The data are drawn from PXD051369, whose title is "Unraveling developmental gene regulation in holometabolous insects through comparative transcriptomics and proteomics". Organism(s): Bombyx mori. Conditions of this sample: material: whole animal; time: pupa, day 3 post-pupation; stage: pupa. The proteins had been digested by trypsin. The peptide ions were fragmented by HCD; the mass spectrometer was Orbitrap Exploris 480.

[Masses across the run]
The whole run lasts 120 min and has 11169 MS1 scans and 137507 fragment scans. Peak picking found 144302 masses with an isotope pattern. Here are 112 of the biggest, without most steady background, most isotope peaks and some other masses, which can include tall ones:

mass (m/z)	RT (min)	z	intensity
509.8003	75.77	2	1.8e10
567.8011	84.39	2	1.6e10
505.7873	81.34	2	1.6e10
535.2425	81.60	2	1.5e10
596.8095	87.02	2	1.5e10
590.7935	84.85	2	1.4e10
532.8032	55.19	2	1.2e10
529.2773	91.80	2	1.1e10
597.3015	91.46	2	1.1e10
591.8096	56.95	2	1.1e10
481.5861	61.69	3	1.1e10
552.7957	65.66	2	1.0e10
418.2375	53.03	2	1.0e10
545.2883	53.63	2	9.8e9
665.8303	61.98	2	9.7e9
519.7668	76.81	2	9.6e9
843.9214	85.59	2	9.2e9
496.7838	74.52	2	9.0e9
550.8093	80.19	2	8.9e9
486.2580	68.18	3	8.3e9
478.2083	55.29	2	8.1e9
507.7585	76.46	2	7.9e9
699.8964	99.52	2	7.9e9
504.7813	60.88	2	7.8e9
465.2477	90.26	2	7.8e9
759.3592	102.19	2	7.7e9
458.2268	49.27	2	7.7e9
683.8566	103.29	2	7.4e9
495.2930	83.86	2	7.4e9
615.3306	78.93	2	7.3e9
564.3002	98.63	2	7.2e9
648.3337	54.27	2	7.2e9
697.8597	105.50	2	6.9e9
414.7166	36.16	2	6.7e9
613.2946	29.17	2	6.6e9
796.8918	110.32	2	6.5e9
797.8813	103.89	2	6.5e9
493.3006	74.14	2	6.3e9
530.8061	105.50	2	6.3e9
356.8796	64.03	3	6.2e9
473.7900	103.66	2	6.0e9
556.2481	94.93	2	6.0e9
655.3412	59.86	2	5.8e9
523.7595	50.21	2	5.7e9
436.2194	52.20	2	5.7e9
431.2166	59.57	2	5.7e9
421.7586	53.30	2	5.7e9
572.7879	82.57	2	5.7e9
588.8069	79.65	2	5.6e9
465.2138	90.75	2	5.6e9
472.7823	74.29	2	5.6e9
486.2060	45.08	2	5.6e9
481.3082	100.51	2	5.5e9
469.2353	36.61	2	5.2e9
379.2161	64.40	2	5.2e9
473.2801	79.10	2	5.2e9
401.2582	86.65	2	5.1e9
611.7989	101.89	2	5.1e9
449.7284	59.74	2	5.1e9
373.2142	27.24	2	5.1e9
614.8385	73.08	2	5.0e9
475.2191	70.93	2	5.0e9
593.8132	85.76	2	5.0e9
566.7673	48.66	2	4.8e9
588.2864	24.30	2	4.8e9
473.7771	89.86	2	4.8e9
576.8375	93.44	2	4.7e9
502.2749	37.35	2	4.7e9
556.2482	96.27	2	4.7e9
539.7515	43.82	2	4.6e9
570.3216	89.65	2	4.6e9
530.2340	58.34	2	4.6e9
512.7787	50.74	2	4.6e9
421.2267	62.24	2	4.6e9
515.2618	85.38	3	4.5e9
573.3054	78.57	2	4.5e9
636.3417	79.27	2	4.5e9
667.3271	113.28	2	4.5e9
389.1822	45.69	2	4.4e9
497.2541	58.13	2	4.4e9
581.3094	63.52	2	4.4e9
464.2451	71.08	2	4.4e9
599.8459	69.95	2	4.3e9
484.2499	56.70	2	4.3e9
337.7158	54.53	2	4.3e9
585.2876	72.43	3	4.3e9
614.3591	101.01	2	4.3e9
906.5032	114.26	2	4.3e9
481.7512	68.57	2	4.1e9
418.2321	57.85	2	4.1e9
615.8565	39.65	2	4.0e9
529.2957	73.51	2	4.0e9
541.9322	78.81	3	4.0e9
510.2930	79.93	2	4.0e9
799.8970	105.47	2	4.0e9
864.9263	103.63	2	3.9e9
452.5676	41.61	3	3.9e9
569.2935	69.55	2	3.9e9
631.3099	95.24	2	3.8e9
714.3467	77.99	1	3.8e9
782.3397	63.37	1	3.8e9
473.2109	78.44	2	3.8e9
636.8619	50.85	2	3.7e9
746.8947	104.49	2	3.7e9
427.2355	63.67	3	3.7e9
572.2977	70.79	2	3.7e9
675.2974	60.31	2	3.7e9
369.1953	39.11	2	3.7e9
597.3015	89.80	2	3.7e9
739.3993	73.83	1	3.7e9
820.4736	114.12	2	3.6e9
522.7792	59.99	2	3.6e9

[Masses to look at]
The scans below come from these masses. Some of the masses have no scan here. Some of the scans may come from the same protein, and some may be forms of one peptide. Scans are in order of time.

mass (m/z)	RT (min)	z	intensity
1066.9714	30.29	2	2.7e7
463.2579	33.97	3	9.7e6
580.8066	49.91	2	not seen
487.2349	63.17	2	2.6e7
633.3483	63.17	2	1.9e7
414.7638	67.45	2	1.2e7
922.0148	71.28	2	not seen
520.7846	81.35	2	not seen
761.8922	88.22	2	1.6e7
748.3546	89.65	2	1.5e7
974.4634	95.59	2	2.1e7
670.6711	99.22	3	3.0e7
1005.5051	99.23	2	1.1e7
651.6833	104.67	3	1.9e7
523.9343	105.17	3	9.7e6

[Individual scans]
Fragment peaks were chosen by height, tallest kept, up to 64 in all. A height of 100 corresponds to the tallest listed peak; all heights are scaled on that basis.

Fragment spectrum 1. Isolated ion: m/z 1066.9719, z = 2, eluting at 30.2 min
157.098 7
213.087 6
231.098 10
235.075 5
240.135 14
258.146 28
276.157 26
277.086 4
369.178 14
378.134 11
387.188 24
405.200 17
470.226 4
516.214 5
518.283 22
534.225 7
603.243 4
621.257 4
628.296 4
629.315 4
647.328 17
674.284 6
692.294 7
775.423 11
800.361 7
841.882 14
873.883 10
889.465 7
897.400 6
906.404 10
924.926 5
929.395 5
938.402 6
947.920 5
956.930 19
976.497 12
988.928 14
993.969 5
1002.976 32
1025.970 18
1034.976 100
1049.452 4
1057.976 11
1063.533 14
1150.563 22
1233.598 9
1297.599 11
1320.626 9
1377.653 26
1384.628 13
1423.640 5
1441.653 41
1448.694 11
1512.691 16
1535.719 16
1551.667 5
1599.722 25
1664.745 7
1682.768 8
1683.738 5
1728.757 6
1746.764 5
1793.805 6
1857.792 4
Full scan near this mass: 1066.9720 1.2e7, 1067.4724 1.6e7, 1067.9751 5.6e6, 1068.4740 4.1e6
Candidate peptides: unidentified

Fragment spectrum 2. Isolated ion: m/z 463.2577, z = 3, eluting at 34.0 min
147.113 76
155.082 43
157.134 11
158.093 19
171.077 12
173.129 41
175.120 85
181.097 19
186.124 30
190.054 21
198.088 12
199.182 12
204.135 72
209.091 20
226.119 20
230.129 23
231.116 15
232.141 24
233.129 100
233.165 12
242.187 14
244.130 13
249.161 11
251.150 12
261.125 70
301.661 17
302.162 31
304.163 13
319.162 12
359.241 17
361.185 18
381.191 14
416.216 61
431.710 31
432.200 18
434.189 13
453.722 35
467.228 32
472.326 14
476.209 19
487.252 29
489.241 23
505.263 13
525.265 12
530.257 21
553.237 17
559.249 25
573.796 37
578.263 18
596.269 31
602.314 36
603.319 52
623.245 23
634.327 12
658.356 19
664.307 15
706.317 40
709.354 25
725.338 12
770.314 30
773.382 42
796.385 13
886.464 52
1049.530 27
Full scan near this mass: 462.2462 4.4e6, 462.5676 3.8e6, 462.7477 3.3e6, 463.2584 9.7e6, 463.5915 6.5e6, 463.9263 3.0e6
Candidate peptides: {"LKPYIDKNPDGK": "very strong"}
Identified fragments:
147.113,y1 +K
204.135,y2 +G
319.162,y3 +D
416.216,y4 +P
530.257,y5 +N
658.356,y6 +K
773.382,y7 +D
886.464,y8 +I
1049.530,y9 +Y
525.265,y9++
573.796,y10++ +P
242.187,b2 +LK
186.124,y2-H2O

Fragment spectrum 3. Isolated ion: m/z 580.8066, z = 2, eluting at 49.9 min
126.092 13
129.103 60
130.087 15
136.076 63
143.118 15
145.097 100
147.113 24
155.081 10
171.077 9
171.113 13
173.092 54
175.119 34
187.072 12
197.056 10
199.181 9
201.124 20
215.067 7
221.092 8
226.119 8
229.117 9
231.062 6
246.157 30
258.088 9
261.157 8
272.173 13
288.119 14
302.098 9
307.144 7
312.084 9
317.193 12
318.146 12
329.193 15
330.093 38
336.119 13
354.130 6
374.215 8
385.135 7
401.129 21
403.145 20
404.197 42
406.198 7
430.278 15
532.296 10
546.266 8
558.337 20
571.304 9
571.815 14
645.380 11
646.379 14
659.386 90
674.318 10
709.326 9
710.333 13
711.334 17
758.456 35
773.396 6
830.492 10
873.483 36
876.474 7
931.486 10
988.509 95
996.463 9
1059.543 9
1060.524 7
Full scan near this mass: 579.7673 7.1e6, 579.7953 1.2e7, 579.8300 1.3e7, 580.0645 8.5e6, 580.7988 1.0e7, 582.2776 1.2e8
Candidate peptides: {"TADDVTQLAAR": "strong"}
Identified fragments:
175.119,y1 +R
246.157,y2 +A
317.193,y3 +A
430.278,y4 +L
558.337,y5 +Q
659.386,y6 +T
758.456,y7 +V
873.483,y8 +D
988.509,y9 +D
1059.543,y10 +A
173.092,b2 +TA
288.119,b3 +D
403.145,b4 +D
155.081,b2-H2O
385.135,b4-H2O
145.097,a2
187.072,int(AD)
201.124,int(VT)
231.062,int(DD)
302.098,int(ADD)

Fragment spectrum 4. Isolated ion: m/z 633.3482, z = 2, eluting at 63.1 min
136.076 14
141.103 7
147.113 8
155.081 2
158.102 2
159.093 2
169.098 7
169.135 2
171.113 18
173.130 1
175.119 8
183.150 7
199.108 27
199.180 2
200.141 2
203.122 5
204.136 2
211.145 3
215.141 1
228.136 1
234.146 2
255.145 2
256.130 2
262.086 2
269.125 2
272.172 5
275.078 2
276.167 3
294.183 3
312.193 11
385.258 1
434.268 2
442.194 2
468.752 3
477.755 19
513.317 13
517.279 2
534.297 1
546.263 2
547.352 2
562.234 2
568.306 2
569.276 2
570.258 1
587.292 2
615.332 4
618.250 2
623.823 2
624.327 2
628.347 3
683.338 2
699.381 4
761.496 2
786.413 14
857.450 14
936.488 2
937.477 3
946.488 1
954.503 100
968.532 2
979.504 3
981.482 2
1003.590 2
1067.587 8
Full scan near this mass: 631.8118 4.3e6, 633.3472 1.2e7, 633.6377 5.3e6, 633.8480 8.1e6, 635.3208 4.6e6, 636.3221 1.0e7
Candidate peptides: {"TPIPASADQLPR": "very strong"}
Identified fragments:
175.119,y1 +R
272.172,y2 +P
385.258,y3 +L
513.317,y4 +Q
628.347,y5 +D
699.381,y6 +A
786.413,y7 +S
857.450,y8 +A
954.503,y9 +P
477.755,y9++
1067.587,y10 +I
534.297,y10++
199.108,b2 +TP
312.193,b3 +I
255.145,y2-NH3
936.488,y9-H2O
937.477,y9-NH3
468.752,y9-H2O++
294.183,b3-H2O
171.113,a2
141.103,int(PA-CO)
169.098,int(PA)
183.150,int(PI-CO)
211.145,int(PI)
256.130,int(PAS)
442.194,int(PASAD)
570.258,int(PASADQ)

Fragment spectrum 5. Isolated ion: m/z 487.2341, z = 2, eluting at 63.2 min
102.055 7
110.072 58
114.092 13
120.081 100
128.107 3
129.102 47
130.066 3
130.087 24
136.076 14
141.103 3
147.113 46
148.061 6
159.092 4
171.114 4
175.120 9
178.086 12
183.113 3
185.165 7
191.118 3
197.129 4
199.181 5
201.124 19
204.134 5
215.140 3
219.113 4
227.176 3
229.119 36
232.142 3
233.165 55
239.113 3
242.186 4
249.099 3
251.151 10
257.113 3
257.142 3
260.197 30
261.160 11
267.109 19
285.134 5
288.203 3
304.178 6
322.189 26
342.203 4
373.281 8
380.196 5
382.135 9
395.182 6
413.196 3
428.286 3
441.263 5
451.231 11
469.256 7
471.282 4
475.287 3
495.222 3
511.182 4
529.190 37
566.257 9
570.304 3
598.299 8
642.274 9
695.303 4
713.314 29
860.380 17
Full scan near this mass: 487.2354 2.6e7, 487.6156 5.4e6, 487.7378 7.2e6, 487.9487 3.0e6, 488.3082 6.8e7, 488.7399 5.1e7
Candidate peptides: {"LFALHEDE": "very strong"}
Identified fragments:
148.061,y1 +E
529.190,y4 +HED
642.274,y5 +L
713.314,y6 +A
860.380,y7 +F
261.160,b2 +LF
511.182,y4-H2O
695.303,y6-H2O
233.165,a2
191.118,int(FA-CO)
219.113,int(FA)
239.113,int(HE-CO)
249.099,int(HE-H2O)
251.151,int(LH)
267.109,int(HE)
322.189,int(ALH)
380.196,int(LHE)
382.135,int(HED)
451.231,int(ALHE)
469.256,int(FALH)
495.222,int(LHED)
102.055,E immonium
110.072,H immonium
120.081,F immonium

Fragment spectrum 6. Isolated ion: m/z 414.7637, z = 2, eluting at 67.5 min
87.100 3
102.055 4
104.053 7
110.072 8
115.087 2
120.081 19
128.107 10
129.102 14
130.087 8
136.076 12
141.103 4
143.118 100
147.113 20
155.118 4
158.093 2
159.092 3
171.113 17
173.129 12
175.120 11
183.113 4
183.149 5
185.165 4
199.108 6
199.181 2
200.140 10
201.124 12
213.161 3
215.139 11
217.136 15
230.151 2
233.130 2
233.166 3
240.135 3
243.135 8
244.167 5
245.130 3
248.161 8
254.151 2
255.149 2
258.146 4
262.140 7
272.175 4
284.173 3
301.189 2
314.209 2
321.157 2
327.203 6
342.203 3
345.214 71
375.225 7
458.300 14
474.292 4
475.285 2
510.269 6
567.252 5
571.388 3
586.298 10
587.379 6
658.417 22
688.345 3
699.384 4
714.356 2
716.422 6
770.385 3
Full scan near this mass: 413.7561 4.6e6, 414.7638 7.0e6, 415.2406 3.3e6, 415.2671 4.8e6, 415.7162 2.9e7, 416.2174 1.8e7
Candidate peptides: {"GISIIPTK": "very strong"}
Identified fragments:
147.113,y1 +K
248.161,y2 +T
345.214,y3 +P
458.300,y4 +I
571.388,y5 +I
658.417,y6 +S
171.113,b2 +GI
258.146,b3 +S
129.102,y1-H2O
130.087,y1-NH3
327.203,y3-H2O
240.135,b3-H2O
143.118,a2
230.151,a3
173.129,int(IS-CO)
183.113,int(IS-H2O)
199.108,int(PT)
201.124,int(IS)
314.209,int(ISI)

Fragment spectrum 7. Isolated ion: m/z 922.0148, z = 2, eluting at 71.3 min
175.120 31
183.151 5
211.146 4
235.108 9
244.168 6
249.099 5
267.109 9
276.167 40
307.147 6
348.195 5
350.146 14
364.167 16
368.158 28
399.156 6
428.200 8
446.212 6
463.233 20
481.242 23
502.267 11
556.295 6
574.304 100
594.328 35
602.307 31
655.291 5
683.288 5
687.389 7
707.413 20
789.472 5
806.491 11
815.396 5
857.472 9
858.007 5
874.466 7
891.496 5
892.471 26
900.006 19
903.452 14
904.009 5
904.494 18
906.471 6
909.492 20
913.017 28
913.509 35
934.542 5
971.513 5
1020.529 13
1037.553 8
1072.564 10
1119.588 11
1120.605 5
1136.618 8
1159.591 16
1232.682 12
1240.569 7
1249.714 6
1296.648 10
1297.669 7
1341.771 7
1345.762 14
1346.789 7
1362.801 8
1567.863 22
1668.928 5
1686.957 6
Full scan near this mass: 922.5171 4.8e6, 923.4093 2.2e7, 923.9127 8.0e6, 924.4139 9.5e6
Candidate peptides: {"[Acetyl]-SHTILLVQPGPRPETR": "very strong"}
Identified fragments:
175.120,y1 +R
276.167,y2 +T
502.267,y4 +PE
909.492,y8
1037.553,y9 +Q
1136.618,y10 +V
1249.714,y11 +L
1362.801,y12 +L
267.109,b2 +[Acetyl]-SH
368.158,b3 +T
481.242,b4 +I
594.328,b5 +L
707.413,b6 +L
806.491,b7 +V
934.542,b8 +Q
1341.771,b12
1567.863,b14 +PE
1668.928,b15 +T
891.496,y8-H2O
892.471,y8-NH3
1020.529,y9-NH3
1119.588,y10-NH3
1232.682,y11-NH3
1345.762,y12-NH3
249.099,b2-H2O
350.146,b3-H2O
463.233,b4-H2O
913.017,p-H2O++
913.509,p-NH3++

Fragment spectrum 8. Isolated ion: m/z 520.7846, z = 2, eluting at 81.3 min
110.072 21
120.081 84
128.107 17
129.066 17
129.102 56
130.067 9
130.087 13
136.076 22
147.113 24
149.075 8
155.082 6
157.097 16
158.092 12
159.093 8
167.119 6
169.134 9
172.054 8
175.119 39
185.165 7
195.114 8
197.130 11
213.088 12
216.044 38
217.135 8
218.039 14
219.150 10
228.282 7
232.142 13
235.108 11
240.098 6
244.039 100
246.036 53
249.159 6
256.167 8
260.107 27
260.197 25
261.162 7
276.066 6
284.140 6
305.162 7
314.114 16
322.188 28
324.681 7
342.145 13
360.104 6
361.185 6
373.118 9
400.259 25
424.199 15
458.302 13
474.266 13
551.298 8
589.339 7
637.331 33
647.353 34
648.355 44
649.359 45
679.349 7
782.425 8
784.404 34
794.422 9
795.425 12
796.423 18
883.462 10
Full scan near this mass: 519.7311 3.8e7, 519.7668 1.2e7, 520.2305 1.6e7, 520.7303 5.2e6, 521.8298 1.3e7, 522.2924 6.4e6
Candidate peptides: {"GVVFYLEGR picked at isotope +1": "very strong"}
Identified fragments:
175.119,y1 +R
232.142,y2 +G
361.185,y3 +E
474.266,y4 +L
637.331,y5 +Y
784.404,y6 +F
883.462,y7 +V
157.097,b2 +GV
256.167,b3 +V
158.092,y1-NH3
129.102,a2
120.081,F immonium
136.076,Y immonium

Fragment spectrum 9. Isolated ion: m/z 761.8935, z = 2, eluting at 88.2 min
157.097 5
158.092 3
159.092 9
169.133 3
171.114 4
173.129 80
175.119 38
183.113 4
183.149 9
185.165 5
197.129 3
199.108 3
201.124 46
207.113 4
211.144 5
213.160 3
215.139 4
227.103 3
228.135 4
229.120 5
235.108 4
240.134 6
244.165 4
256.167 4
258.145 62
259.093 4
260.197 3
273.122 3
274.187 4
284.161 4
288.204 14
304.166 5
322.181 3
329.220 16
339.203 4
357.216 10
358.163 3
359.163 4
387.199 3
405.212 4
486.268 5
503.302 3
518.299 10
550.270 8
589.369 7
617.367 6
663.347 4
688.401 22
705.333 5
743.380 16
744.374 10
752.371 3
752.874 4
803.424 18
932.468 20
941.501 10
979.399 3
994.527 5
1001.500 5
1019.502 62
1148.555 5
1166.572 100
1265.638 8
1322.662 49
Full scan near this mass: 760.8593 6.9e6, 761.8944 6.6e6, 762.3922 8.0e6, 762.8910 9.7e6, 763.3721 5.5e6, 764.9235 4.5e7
Candidate peptides: {"TVGVFSEDAVTELR": "very strong"}
Identified fragments:
175.119,y1 +R
288.204,y2 +L
518.299,y4 +TE
617.367,y5 +V
688.401,y6 +A
803.424,y7 +D
932.468,y8 +E
1019.502,y9 +S
1166.572,y10 +F
1265.638,y11 +V
1322.662,y12 +G
201.124,b2 +TV
258.145,b3 +G
357.216,b4 +V
158.092,y1-NH3
1001.500,y9-H2O
1148.555,y10-H2O
183.113,b2-H2O
240.134,b3-H2O
339.203,b4-H2O
486.268,b5-H2O
173.129,a2
329.220,a4
157.097,int(VG)
171.114,int(AV)
207.113,int(FS-CO)
235.108,int(FS)
256.167,int(VGV)
304.166,int(GVF)

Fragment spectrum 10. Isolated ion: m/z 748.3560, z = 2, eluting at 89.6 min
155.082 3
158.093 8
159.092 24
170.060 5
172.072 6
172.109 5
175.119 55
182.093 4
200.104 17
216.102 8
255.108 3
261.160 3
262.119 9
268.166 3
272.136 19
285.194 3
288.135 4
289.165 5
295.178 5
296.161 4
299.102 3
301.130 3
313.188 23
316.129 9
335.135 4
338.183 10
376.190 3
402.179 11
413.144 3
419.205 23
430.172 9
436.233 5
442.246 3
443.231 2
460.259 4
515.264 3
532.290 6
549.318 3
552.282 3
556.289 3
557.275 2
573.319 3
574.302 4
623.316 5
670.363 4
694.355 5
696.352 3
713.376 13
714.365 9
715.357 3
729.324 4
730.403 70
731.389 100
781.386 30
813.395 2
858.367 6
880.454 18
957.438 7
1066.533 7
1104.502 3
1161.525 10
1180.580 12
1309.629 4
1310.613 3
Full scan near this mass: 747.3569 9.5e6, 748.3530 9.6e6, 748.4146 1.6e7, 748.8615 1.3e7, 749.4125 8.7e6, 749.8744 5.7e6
Candidate peptides: {"WENWVSAAYVDR": "very strong"}
Identified fragments:
175.119,y1 +R
552.282,y4 +YVD
623.316,y5 +A
694.355,y6 +A
781.386,y7 +S
880.454,y8 +V
1066.533,y9 +W
1180.580,y10 +N
1309.629,y11 +E
316.129,b2 +WE
430.172,b3 +N
158.093,y1-NH3
272.136,y2-H2O
413.144,b3-NH3
288.135,a2
402.179,a3
159.092,W immonium

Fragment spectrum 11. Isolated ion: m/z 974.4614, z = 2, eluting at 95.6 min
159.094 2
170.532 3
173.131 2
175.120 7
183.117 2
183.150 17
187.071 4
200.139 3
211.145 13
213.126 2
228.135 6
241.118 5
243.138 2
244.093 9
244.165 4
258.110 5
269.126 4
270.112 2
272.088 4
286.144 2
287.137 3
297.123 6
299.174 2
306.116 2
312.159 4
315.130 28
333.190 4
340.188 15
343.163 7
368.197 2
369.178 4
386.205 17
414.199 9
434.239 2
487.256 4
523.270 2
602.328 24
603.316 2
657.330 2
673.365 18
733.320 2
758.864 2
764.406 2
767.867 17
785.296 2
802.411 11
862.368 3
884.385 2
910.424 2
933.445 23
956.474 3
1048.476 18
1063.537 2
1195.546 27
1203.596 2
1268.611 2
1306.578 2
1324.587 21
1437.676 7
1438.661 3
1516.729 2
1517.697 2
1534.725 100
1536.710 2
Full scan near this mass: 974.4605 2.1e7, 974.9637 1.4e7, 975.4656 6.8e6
Candidate peptides: {"ADAGVPLEFDMEAPATSAR": "very strong"}
Identified fragments:
175.120,y1 +R
333.190,y3 +SA
434.239,y4 +T
602.328,y6 +PA
673.365,y7 +A
802.411,y8 +E
933.445,y9 +M
1048.476,y10 +D
1195.546,y11 +F
1324.587,y12 +E
1437.676,y13 +L
1534.725,y14 +P
767.867,y14++
187.071,b2 +AD
258.110,b3 +A
315.130,b4 +G
414.199,b5 +V
1306.578,y12-H2O
1516.729,y14-H2O
1517.697,y14-NH3
758.864,y14-H2O++
297.123,b4-H2O
287.137,a4
386.205,a5
183.150,int(PL-CO)
211.145,int(PL)
228.135,int(AGV)
244.093,int(DAG)
340.188,int(PLE)
343.163,int(DAGV)
369.178,int(EAPA)
487.256,int(PLEF)
733.320,int(PLEFDM)

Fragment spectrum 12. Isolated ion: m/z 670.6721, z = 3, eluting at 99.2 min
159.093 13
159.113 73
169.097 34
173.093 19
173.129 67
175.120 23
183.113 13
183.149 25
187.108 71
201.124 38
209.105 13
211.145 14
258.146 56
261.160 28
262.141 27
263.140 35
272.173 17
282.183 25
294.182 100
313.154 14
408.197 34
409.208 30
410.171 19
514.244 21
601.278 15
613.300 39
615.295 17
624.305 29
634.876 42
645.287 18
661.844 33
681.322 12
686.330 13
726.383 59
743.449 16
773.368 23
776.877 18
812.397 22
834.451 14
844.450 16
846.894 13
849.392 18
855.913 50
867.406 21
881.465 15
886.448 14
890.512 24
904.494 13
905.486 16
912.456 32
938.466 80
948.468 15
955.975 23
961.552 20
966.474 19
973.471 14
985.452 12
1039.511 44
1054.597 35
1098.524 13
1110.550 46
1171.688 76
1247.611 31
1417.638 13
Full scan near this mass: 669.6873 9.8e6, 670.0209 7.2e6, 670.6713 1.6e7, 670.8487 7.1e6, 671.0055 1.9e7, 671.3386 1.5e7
Candidate peptides: {"VSLSATGFHATPDIGFDFK": "very strong"}
Identified fragments:
294.182,y2 +FK
409.208,y3 +D
613.300,y5 +GF
726.383,y6 +I
938.466,y8 +PD
1039.511,y9 +T
1110.550,y10 +A
1247.611,y11 +H
624.305,y11++
776.877,y14++ +TGF
812.397,y15++ +A
855.913,y16++ +S
912.456,y17++ +L
955.975,y18++ +S
187.108,b2 +VS
169.097,b2-H2O
282.183,b3-H2O
159.113,a2
173.093,int(AT)
173.129,int(SL-CO)
183.113,int(SL-H2O)
201.124,int(SL)
209.105,int(HA)
410.171,int(FDF)
645.287,int(PDIGFD)

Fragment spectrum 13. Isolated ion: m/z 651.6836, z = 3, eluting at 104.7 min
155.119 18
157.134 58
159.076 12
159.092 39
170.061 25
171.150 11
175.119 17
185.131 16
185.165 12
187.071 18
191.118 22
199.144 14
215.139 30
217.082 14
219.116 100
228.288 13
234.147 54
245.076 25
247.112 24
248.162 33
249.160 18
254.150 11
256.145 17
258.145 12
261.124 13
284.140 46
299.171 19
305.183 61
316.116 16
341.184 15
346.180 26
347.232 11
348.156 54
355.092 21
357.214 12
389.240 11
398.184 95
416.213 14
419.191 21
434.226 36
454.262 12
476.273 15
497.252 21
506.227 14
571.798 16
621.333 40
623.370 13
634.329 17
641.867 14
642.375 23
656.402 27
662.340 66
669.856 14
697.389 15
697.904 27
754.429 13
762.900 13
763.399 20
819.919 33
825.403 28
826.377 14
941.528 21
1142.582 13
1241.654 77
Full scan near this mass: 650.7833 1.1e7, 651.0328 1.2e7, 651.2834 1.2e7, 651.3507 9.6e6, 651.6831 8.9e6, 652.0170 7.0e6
Candidate peptides: {"KLDKPDPNSFVPWNVVP picked at isotope +1": "very strong"}
Identified fragments:
215.139,y2 +VP
357.214,b3 +KLD
697.389,b6 +KPD
1142.582,b10
571.798,b10++
1241.654,b11 +V
621.333,b11++
669.856,b12++ +P
762.900,b13++ +W
819.919,b14++ +N
159.092,W immonium
763.399,b13++ isotope

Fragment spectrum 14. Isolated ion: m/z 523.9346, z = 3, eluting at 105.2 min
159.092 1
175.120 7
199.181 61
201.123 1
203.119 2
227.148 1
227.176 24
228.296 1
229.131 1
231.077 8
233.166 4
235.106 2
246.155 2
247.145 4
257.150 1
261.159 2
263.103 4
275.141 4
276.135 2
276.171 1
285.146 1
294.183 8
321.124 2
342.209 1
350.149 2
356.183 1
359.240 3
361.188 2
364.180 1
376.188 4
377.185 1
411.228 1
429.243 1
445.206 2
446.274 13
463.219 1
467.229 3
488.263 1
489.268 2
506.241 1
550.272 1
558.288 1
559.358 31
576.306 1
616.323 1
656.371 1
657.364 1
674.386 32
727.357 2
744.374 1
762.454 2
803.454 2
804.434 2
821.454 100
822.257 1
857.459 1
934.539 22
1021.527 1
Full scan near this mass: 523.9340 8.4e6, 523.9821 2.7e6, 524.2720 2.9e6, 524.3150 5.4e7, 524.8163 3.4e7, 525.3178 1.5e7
Candidate peptides: unidentified
Some peaks fit a peptide that may have been co-isolated: ILFDLSLAR (2+, m/z 524.31): y1 175.120, b2 227.176, y2 246.155, y3 359.240, y4 446.274, b4 489.268, y5 559.358, y6 674.386, y7 821.454, y8 934.539

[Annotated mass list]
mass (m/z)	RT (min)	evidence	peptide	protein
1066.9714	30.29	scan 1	not assigned	-
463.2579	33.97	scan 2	LKPYIDKNPDGK	BmXDH1
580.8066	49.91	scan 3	TADDVTQLAAR	Apoptosis-inducing factor 1, mitochondrial (A0A8R2R495)
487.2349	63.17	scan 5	LFALHEDE	Apoptosis-inducing factor 1, mitochondrial (A0A8R2R495)
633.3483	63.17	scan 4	TPIPASADQLPR	Apoptosis-inducing factor 1, mitochondrial (A0A8R2R495)
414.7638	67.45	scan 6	GISIIPTK	BmXDH1
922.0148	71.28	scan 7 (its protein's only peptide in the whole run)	[Acetyl]-SHTILLVQPGPRPETR	Enhancer of rudimentary homolog (A0A8R1WJT1) (rests on one peptide)
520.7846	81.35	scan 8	GVVFYLEGR picked at isotope +1	Apoptosis-inducing factor 1, mitochondrial (A0A8R2R495)
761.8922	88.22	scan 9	TVGVFSEDAVTELR	Apoptosis-inducing factor 1, mitochondrial (A0A8R2R495)
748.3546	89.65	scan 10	WENWVSAAYVDR	BmXDH1
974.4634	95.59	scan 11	ADAGVPLEFDMEAPATSAR	BmXDH1
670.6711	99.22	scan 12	VSLSATGFHATPDIGFDFK	BmXDH1
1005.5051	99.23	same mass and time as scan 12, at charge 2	VSLSATGFHATPDIGFDFK	BmXDH1
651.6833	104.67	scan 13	KLDKPDPNSFVPWNVVP picked at isotope +1	BmXDH1
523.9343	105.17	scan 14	not assigned	-

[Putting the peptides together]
- Scans 2, 6, 10, 11, 12 and 13: 6 peptides of xanthine dehydrogenase (BmXDH1, O17506). These scans cover residues 1024-1031, 1128-1170, 1310-1328 and 1340-1356 of its 1356 residues.
- Scans 3, 4, 5, 8 and 9: 5 peptides of Apoptosis-inducing factor 1, mitochondrial (A0A8R2R495). These scans cover residues 134-145, 304-314, 529-542, 580-588 and 623-630 of its 630 residues.